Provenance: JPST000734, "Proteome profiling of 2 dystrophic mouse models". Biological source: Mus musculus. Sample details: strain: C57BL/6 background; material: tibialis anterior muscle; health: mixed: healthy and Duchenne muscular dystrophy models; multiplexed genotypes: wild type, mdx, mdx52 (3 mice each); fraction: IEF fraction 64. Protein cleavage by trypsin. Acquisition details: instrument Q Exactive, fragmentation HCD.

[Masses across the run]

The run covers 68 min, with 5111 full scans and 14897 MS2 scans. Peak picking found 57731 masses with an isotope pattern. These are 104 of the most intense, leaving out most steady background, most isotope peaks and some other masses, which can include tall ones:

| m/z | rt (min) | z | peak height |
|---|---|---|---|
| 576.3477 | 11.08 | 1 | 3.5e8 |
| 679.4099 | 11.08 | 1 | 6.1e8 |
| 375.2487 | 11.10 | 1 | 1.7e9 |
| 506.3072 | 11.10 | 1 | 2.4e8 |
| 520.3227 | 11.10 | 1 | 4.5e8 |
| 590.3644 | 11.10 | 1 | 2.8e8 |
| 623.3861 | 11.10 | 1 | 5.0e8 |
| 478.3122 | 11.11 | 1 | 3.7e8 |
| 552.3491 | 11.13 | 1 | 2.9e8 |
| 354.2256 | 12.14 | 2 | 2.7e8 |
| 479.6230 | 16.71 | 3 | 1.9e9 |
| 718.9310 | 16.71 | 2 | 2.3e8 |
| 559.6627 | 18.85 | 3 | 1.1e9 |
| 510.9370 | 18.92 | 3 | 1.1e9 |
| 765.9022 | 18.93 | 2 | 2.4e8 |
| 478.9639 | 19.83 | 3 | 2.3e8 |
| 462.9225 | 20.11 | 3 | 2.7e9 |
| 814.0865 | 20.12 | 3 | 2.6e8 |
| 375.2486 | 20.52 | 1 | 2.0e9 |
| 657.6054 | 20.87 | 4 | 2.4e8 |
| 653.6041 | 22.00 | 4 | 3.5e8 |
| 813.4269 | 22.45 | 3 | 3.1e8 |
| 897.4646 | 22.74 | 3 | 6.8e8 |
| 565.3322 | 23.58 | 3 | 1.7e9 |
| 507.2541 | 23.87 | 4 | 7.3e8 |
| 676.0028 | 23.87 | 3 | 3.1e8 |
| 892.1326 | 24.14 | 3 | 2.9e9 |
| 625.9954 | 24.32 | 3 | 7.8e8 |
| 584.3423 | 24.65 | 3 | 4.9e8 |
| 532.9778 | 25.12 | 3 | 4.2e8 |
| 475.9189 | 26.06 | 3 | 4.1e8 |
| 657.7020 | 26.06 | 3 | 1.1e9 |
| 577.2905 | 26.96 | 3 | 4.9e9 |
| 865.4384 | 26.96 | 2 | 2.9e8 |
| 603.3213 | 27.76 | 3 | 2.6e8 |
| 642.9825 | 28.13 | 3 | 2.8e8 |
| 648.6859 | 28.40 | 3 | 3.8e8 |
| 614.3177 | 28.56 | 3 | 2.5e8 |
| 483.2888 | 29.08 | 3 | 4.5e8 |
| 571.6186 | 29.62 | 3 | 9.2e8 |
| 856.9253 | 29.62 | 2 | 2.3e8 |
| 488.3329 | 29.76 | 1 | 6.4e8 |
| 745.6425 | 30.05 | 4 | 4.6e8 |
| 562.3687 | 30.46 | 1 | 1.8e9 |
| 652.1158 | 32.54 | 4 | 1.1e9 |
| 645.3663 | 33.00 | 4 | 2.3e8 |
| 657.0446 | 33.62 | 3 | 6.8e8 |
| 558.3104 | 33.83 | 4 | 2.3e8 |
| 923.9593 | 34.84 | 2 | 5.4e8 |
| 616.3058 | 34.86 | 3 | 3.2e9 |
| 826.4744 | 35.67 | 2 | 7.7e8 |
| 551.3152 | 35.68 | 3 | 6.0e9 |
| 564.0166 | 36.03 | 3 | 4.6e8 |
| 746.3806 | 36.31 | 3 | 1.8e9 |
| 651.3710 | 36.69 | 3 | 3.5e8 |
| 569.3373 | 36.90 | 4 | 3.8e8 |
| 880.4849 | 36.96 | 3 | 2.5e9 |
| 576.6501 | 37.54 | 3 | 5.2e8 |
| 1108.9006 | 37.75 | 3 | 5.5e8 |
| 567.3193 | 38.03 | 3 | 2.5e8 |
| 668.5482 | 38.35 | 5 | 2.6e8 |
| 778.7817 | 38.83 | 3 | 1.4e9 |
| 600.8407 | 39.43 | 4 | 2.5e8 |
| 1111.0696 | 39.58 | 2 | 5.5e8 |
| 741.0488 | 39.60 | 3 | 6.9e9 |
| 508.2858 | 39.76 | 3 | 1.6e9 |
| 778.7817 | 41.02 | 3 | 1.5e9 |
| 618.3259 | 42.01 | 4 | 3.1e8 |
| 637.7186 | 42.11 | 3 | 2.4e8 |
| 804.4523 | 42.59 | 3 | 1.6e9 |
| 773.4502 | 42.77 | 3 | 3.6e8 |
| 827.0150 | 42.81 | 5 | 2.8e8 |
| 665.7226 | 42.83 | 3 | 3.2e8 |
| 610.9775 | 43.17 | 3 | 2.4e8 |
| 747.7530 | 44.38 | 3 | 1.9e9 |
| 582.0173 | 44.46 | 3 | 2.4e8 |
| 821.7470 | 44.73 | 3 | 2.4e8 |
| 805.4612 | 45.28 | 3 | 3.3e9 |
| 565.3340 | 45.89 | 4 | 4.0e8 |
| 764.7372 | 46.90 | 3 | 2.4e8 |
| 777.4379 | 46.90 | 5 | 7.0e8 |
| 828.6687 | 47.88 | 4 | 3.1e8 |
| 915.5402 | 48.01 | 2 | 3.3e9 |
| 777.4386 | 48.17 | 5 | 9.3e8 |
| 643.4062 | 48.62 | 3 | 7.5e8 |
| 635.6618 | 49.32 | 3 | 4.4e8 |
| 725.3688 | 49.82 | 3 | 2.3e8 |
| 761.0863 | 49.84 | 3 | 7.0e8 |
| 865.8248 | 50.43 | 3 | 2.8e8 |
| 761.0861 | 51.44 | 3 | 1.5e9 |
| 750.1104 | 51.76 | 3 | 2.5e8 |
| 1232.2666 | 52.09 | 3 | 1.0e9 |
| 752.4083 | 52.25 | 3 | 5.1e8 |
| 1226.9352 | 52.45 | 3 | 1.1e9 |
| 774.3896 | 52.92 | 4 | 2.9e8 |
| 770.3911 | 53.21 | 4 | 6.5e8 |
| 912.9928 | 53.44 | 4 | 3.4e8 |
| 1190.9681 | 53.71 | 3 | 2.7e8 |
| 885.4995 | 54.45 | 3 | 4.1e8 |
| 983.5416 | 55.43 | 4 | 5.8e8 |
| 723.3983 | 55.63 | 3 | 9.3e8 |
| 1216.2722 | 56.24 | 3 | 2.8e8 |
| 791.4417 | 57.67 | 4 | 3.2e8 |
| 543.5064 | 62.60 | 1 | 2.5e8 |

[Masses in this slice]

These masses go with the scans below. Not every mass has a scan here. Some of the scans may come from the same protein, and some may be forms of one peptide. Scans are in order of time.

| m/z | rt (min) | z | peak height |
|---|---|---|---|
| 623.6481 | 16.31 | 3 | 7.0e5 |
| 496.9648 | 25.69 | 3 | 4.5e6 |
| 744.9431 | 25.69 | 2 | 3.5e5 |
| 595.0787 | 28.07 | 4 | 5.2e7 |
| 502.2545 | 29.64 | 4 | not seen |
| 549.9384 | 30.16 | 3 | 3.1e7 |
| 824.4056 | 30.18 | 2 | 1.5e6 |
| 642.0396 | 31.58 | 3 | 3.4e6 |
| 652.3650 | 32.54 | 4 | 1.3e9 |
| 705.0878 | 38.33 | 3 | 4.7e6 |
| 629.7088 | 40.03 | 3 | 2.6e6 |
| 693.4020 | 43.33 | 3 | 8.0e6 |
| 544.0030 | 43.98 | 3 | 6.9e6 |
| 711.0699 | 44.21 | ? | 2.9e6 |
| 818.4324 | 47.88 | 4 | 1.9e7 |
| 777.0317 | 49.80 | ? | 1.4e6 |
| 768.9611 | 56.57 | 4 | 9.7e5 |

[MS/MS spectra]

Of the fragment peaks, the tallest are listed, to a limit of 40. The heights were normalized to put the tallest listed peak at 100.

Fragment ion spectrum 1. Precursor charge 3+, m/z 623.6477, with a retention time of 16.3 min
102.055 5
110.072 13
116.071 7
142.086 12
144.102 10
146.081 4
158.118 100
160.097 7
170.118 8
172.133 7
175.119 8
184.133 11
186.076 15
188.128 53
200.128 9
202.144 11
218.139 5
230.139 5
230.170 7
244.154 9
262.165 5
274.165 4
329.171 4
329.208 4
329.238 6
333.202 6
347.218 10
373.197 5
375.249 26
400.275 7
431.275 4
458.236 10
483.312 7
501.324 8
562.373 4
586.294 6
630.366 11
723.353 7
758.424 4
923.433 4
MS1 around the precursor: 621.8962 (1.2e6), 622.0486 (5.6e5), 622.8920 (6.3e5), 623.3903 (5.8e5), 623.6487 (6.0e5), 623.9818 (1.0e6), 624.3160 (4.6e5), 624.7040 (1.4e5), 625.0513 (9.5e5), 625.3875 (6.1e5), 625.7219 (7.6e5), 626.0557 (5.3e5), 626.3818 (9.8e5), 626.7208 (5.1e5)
Matched peaks: 175.119 (y1 +R), 458.236 (y4 +GPE), 586.294 (y5 +Q), 723.353 (y6 +H), 923.433 (y8 +AE), 329.238 (b1 +(tmt)-V), 400.275 (b2 +A), 501.324 (b3 +T), 630.366 (b4 +E), 758.424 (b5 +Q), 483.312 (b3-H2O), 102.055 (E immonium), 110.072 (H immonium), 230.170 (tag ion)
Top candidate: (tmt)-VATEQSTAEHQGPER
Posterior probability: 99%

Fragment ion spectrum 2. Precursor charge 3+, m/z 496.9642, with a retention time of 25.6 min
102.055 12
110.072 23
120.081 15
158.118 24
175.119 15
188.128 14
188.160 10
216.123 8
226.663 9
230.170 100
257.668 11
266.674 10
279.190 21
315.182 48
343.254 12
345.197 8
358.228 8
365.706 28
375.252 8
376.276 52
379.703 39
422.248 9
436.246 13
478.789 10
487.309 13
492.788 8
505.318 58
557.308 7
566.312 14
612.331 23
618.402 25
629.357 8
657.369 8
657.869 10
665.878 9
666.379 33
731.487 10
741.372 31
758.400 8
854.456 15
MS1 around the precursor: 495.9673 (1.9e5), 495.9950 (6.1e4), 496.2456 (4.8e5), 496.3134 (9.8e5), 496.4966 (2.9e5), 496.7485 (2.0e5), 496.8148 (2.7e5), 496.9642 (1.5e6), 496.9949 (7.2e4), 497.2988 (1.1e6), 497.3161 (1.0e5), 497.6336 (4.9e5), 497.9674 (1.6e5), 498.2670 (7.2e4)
Matched peaks: 376.276 (y1 +K(tmt)), 505.318 (y2 +E), 618.402 (y3 +I), 731.487 (y4 +L), 358.228 (b1 +(tmt)-Q), 257.668 (b2++ +R), 629.357 (b3 +D), 315.182 (b3++), 758.400 (b4 +E), 379.703 (b4++), 436.246 (b5++ +L), 492.788 (b6++ +I), 557.308 (b7++ +E), 487.309 (y2-H2O), 612.331 (b3-NH3), 741.372 (b4-NH3), 854.456 (b5-NH3), 102.055 (E immonium), 230.170 (tag ion)
Top candidate: (tmt)-QRDELIEK(tmt)
Posterior probability: 99%

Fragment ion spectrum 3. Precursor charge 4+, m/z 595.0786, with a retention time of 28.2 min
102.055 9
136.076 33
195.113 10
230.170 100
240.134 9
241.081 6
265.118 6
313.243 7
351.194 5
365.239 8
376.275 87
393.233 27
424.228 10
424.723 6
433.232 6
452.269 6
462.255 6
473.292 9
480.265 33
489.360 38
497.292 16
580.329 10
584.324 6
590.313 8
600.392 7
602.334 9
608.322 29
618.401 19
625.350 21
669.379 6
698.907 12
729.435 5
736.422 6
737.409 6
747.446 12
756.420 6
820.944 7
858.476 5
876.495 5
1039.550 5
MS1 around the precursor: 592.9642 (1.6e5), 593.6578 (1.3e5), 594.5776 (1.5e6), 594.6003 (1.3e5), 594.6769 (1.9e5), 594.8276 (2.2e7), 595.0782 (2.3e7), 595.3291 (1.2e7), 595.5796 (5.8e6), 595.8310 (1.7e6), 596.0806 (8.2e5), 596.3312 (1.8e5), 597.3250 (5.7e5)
Matched peaks: 376.275 (y1 +K(tmt)), 489.360 (y2 +I), 618.401 (y3 +E), 747.446 (y4 +E), 876.495 (y5 +E), 1039.550 (y6 +Y), 698.907 (y7++ +K(tmt)), 756.420 (y8++ +D), 820.944 (y9++ +E), 737.409 (b4), 600.392 (y3-H2O), 729.435 (y4-H2O), 858.476 (y5-H2O), 424.723 (b5-H2O++), 473.292 (DK(tmt) internal), 584.324 (K(tmt)ED-H2O internal), 602.334 (K(tmt)ED internal), 102.055 (E immonium), 136.076 (Y immonium), 230.170 (tag ion)
Top candidate: YSEK(tmt)EDK(tmt)YEEEIK(tmt)
Posterior probability: 90%

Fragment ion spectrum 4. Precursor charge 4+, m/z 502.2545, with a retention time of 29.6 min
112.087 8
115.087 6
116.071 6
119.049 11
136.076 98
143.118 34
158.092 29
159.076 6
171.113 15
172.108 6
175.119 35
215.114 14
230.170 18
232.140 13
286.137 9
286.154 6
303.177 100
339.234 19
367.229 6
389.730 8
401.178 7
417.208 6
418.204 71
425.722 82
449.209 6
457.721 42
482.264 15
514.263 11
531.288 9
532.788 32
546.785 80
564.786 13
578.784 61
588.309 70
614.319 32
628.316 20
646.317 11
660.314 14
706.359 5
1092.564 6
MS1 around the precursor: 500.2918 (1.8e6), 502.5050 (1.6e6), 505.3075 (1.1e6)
Matched peaks: 175.119 (y1 +R), 232.140 (y2 +G), 303.177 (y3 +A), 418.204 (y4 +D), 531.288 (y5 +L), 588.309 (y6 +G), 425.722 (y8++ +YV), 1092.564 (y10 +LE), 546.785 (y10++), 367.229 (b1 +(tmt)-H), 514.263 (b2 +M(ox)), 457.721 (b5++ +RED), 578.784 (b7++ +LE), 660.314 (b8++ +Y), 158.092 (y1-NH3), 215.114 (y2-NH3), 286.154 (y3-NH3), 401.178 (y4-NH3), 417.208 (y8-NH3++), 449.209 (b5-NH3++), 339.234 (a1), 143.118 (GL-CO internal), 171.113 (GL internal), 286.137 (GLD internal), 112.087 (R-NH3 immonium), 136.076 (Y immonium), 230.170 (tag ion)
Top candidate: (tmt)-HM(ox)REDLEYVGLDAGR
Posterior probability: 99%

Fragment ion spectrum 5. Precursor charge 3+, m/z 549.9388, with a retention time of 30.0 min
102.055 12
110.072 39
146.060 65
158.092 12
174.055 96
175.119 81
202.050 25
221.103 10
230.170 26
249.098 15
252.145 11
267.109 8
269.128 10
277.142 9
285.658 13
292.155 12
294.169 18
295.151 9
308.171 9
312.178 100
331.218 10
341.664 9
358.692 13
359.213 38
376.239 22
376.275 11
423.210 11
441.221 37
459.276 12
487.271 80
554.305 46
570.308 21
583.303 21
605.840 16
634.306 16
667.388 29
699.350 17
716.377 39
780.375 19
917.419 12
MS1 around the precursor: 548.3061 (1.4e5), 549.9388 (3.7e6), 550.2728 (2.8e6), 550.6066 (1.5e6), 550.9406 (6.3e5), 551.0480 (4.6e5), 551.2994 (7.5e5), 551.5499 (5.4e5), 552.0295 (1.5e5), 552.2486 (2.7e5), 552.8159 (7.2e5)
Matched peaks: 175.119 (y1 +R), 312.178 (y2 +H), 441.221 (y3 +E), 554.305 (y4 +I), 667.388 (y5 +L), 359.213 (b1 +(tmt)-E), 487.271 (b2 +Q), 634.306 (b3 +M(ox)), 158.092 (y1-NH3), 294.169 (y2-H2O), 295.151 (y2-NH3), 423.210 (y3-H2O), 570.308 (b3-CH4SO), 699.350 (b4-CH4SO), 917.419 (b5-CH4SO), 331.218 (a1), 459.276 (a2), 249.098 (EH-H2O internal), 267.109 (EH internal), 102.055 (E immonium), 110.072 (H immonium), 230.170 (tag ion)
Top candidate: (tmt)-EQM(ox)EW(diox)LIEHR
Posterior probability: 90%

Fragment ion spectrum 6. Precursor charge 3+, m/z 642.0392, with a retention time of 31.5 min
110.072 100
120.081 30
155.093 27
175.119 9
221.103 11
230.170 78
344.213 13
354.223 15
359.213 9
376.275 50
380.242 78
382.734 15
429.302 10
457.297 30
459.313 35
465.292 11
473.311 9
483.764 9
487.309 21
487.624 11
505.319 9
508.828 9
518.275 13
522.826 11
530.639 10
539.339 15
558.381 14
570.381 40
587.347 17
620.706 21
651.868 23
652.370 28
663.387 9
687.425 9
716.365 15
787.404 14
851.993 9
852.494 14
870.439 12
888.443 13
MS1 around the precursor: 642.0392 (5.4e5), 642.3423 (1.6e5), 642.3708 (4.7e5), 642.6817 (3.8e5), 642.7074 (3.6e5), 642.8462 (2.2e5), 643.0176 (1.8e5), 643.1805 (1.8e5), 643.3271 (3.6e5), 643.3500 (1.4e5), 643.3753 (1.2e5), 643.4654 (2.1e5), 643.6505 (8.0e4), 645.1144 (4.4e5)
Matched peaks: 376.275 (y1 +K(tmt)), 380.242 (b3++ +(tmt)-K(tmt)GD), 487.309 (b5++ +LT), 522.826 (b6++ +A), 587.347 (b7++ +E), 651.868 (b8++ +E), 459.313 (y2-CH4SO), 558.381 (y3-CH4SO), 687.425 (y4-CH4SO), 620.706 (prec-CH4SO+++), 230.170 (tag ion), 652.370 (b8++ isotope)
Top candidate: (tmt)-K(tmt)GDLTAEEVM(ox)K(tmt)
Posterior probability: 99%

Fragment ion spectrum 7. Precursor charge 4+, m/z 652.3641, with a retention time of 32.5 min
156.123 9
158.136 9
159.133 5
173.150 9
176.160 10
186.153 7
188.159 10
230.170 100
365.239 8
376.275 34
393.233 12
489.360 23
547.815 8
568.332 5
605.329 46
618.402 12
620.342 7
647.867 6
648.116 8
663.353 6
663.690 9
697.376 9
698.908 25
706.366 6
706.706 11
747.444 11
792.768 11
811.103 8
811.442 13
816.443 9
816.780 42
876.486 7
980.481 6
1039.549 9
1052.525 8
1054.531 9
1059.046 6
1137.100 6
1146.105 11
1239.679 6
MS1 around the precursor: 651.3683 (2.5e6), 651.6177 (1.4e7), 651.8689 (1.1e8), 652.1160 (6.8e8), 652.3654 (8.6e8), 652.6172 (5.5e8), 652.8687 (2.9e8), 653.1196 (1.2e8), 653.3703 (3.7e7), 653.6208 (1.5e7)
Compared with scan 3, the neutral mass is about 229.14 Da heavier. The peaks in common include scan 3's y1, y2, y3, y4, y5, y6 and y7++.
Matched peaks: 376.275 (y1 +K(tmt)), 489.360 (y2 +I), 618.402 (y3 +E), 747.444 (y4 +E), 876.486 (y5 +E), 1039.549 (y6 +Y), 698.908 (y7++ +K(tmt)), 393.233 (b1 +(tmt)-Y), 663.690 (b10+++), 706.706 (b11+++ +E), 365.239 (a1), 647.867 (prec-H2O++++), 230.170 (tag ion), 648.116 (prec-H2O++++ isotope)
Top candidate: (tmt)-YSEK(tmt)EDK(tmt)YEEEIK(tmt)
Posterior probability: 95%

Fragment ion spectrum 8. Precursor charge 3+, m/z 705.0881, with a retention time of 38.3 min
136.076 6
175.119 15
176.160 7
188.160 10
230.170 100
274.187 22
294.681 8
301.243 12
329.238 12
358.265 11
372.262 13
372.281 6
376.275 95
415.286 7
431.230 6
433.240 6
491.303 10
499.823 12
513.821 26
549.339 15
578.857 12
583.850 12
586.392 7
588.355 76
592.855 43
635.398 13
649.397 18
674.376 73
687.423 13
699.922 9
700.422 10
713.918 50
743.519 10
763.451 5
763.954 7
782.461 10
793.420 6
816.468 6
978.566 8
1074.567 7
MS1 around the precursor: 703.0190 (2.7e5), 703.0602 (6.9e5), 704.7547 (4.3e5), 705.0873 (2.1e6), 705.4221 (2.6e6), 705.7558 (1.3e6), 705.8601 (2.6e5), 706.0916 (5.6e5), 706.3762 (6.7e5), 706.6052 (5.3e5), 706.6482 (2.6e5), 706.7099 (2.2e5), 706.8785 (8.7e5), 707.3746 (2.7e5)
Matched peaks: 376.275 (y1 +K(tmt)), 491.303 (y2 +D), 588.355 (y3 +P), 294.681 (y3++), 687.423 (y4 +V), 816.468 (y5 +E), 329.238 (b1 +(tmt)-V), 743.519 (b3 +GK(tmt)), 372.262 (b3++), 513.821 (b6++ +PGE), 549.339 (b7++ +A), 592.855 (b8++ +S), 649.397 (b9++ +I), 713.918 (b10++ +E), 763.451 (b11++ +V), 583.850 (b8-H2O++), 301.243 (a1), 358.265 (a2), 415.286 (GK(tmt) internal), 230.170 (tag ion), 763.954 (b11++ isotope)
Top candidate: (tmt)-VGK(tmt)PGEASIEVPDK(tmt)
Posterior probability: 99%

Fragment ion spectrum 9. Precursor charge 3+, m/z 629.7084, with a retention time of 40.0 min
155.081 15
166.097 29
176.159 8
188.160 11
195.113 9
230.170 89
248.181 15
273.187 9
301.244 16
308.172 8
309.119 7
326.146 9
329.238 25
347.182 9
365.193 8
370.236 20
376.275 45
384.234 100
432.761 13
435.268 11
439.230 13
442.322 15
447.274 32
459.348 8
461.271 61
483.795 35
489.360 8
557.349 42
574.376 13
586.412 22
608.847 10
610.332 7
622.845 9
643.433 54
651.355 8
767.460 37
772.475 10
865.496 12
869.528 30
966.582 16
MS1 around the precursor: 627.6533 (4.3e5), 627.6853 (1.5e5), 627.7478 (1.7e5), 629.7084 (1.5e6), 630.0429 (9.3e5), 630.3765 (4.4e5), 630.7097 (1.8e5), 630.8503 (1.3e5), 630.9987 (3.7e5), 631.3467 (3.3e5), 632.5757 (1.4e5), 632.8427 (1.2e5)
Matched peaks: no assignments
Top candidate: no confident match

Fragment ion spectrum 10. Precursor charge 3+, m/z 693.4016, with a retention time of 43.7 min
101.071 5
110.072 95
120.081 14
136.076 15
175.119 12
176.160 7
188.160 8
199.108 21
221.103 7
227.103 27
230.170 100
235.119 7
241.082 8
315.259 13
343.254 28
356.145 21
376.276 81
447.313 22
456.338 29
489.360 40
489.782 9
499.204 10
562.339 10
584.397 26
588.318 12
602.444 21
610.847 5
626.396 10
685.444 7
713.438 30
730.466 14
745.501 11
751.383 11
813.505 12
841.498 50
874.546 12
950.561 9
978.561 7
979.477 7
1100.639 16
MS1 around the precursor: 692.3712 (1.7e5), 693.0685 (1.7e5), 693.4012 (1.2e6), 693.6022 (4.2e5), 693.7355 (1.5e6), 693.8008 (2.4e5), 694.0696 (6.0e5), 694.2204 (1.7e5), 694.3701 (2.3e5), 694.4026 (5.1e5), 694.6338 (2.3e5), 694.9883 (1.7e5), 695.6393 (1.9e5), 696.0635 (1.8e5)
Matched peaks: 376.276 (y1 +K(tmt)), 489.360 (y2 +I), 602.444 (y3 +L), 745.501 (y4 +E(me)), 874.546 (y5 +E), 1100.639 (y7 +PE), 343.254 (b1 +(tmt)-L), 456.338 (b2 +I), 584.397 (b3 +Q), 713.438 (b4 +E), 841.498 (b5 +Q), 978.561 (b6 +H), 489.782 (b6++), 315.259 (a1), 685.444 (a4), 813.505 (a5), 950.561 (a6), 199.108 (PE-CO internal), 227.103 (PE internal), 235.119 (HP internal), 356.145 (PEE internal), 499.204 (PEEE(me) internal), 101.071 (Q immonium), 110.072 (H immonium), 230.170 (tag ion)
Top candidate: (tmt)-LIQEQHPEEE(me)LIK(tmt)
Posterior probability: 85%

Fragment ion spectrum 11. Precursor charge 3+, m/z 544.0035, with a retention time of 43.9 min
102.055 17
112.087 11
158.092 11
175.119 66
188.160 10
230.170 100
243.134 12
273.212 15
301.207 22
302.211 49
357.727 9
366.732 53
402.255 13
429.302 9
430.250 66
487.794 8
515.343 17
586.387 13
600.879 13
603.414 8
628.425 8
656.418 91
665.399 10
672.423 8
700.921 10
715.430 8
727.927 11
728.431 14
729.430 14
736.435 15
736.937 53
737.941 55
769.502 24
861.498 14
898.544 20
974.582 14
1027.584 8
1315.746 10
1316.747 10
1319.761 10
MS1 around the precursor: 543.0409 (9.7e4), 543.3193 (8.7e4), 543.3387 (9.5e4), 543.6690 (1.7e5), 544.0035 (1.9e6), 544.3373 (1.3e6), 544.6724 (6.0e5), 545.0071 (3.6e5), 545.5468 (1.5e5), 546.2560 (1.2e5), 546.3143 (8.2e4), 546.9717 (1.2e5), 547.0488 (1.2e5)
Matched peaks: 175.119 (y1 +R), 603.414 (y3 +AK(tmt)), 302.211 (y3++), 366.732 (y4++ +E), 861.498 (y5 +E), 974.582 (y6 +L), 487.794 (y6++), 600.879 (y8++ +LL), 665.399 (y9++ +E), 301.207 (b1 +(tmt)-A), 430.250 (b2 +E), 656.418 (b4 +LL), 769.502 (b5 +L), 898.544 (b6 +E), 1027.584 (b7 +E), 158.092 (y1-NH3), 586.387 (y3-NH3), 715.430 (y4-NH3), 357.727 (y4-H2O++), 273.212 (a1), 402.255 (a2), 515.343 (a3), 628.425 (a4), 243.134 (EL internal), 429.302 (AK(tmt) internal), 102.055 (E immonium), 112.087 (R-NH3 immonium), 230.170 (tag ion)
Top candidate: (tmt)-AELLLEEAK(tmt)R
Posterior probability: 99%

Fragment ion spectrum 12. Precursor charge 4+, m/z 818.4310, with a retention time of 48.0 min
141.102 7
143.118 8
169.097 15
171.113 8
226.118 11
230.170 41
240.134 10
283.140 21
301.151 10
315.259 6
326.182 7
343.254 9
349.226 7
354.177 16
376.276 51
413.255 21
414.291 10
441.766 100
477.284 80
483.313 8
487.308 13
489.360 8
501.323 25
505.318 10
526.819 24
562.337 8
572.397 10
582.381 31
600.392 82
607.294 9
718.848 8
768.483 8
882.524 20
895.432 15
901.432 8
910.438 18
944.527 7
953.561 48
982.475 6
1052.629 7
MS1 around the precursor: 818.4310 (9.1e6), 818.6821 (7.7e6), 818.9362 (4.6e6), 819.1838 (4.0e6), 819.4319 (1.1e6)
Matched peaks: 376.276 (y1 +K(tmt)), 505.318 (y2 +E), 982.475 (y7), 718.848 (y13++), 910.438 (y18++), 343.254 (b1 +(tmt)-L), 414.291 (b2 +A), 501.323 (b3 +S), 600.392 (b4 +V), 768.483 (b6 +PA), 882.524 (b8 +GG), 953.561 (b9 +A), 1052.629 (b10 +V), 487.308 (y2-H2O), 901.432 (y18-H2O++), 483.313 (b3-H2O), 582.381 (b4-H2O), 315.259 (a1), 572.397 (a4), 141.102 (PA-CO internal), 143.118 (AV-CO internal), 169.097 (PA internal), 171.113 (AV internal), 226.118 (PAG internal), 240.134 (AAP internal), 283.140 (PAGG internal), 354.177 (PAGGA internal), 230.170 (tag ion)
Top candidate: (tmt)-LASVPAGGAVAVSAAPGSAAPAAGSAPAAAEEK(tmt) with a calcium ion in place of two protons (+37.947 Da); the site is not settled
Posterior probability: 40%

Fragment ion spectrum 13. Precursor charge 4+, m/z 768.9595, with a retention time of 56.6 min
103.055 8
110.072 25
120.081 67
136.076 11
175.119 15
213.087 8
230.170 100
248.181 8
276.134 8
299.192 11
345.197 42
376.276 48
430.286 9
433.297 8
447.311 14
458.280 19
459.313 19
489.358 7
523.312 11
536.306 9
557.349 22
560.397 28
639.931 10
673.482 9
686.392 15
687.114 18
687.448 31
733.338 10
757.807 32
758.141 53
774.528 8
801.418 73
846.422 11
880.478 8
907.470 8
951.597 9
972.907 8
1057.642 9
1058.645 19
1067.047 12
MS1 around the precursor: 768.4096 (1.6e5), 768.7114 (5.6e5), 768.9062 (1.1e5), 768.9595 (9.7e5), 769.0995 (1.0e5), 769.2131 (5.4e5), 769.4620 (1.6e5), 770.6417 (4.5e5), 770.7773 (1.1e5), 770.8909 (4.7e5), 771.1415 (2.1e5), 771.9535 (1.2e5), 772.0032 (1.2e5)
Matched peaks: 376.276 (y1 +K(tmt)), 447.311 (y2 +A), 560.397 (y3 +L), 673.482 (y4 +I), 774.528 (y5 +T), 639.931 (y7++ +FK(tmt)), 687.114 (y11+++), 757.807 (y13+++ +PD), 345.197 (b1 +(tmt)-D), 458.280 (b2 +I), 557.349 (b3 +V), 686.392 (b4 +E), 801.418 (b5 +D), 430.286 (a2), 213.087 (DP internal), 459.313 (K(tmt)T internal), 880.478 (PDK(tmt)FY internal), 120.081 (F immonium), 136.076 (Y immonium), 230.170 (tag ion), 687.448 (y11+++ isotope), 758.141 (y13+++ isotope)
Top candidate: (tmt)-DIVEDPDK(tmt)FYIFK(tmt)TILAK(tmt) isolated at M+1
Posterior probability: 99%

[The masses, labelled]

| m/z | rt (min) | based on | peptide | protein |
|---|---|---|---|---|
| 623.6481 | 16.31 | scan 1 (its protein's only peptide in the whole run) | (tmt)-VATEQSTAEHQGPER | RIKEN cDNA 2900026A02 gene (A0A1B0GR85) (rests on one peptide) |
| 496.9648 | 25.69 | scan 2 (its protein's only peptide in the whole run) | (tmt)-QRDELIEK(tmt) | Lrrfip2 (rests on one peptide) |
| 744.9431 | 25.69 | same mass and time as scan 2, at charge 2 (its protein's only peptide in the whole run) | (tmt)-QRDELIEK(tmt) | Lrrfip2 (rests on one peptide) |
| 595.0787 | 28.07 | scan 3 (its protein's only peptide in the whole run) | YSEK(tmt)EDK(tmt)YEEEIK(tmt) | Tpm4 (rests on one peptide) |
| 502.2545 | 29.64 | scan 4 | (tmt)-HM(ox)REDLEYVGLDAGR | Clasp1 |
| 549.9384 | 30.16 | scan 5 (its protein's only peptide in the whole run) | (tmt)-EQM(ox)EW(diox)LIEHR | Cul5 (rests on one peptide) |
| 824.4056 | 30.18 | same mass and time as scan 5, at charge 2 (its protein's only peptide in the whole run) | (tmt)-EQM(ox)EW(diox)LIEHR | Cul5 (rests on one peptide) |
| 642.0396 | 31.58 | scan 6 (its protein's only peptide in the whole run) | (tmt)-K(tmt)GDLTAEEVM(ox)K(tmt) | Uncharacterized protein KIAA1143 homolog (Q8K039) (rests on one peptide) |
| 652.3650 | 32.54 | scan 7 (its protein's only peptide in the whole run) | (tmt)-YSEK(tmt)EDK(tmt)YEEEIK(tmt) | Tpm4 (rests on one peptide) |
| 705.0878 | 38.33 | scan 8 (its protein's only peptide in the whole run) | (tmt)-VGK(tmt)PGEASIEVPDK(tmt) | Prx (rests on one peptide) |
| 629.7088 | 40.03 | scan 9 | unassigned | - |
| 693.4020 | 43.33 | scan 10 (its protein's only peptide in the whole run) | (tmt)-LIQEQHPEEE(me)LIK(tmt) | Sptan1 (rests on one peptide) |
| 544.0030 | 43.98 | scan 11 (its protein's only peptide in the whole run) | (tmt)-AELLLEEAK(tmt)R | Lamb1 (rests on one peptide) |
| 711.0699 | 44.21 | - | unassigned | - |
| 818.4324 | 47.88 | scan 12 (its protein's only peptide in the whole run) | (tmt)-LASVPAGGAVAVSAAPGSAAPAAGSAPAAAEEK(tmt) + a calcium ion in place of two protons (+37.947 Da) (site open) (only a guess) | Rplp2, if the peptide is right (rests on one peptide) |
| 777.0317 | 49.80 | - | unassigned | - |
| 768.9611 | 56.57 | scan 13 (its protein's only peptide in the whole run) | (tmt)-DIVEDPDK(tmt)FYIFK(tmt)TILAK(tmt) isolated at M+1 | Srl (rests on one peptide) |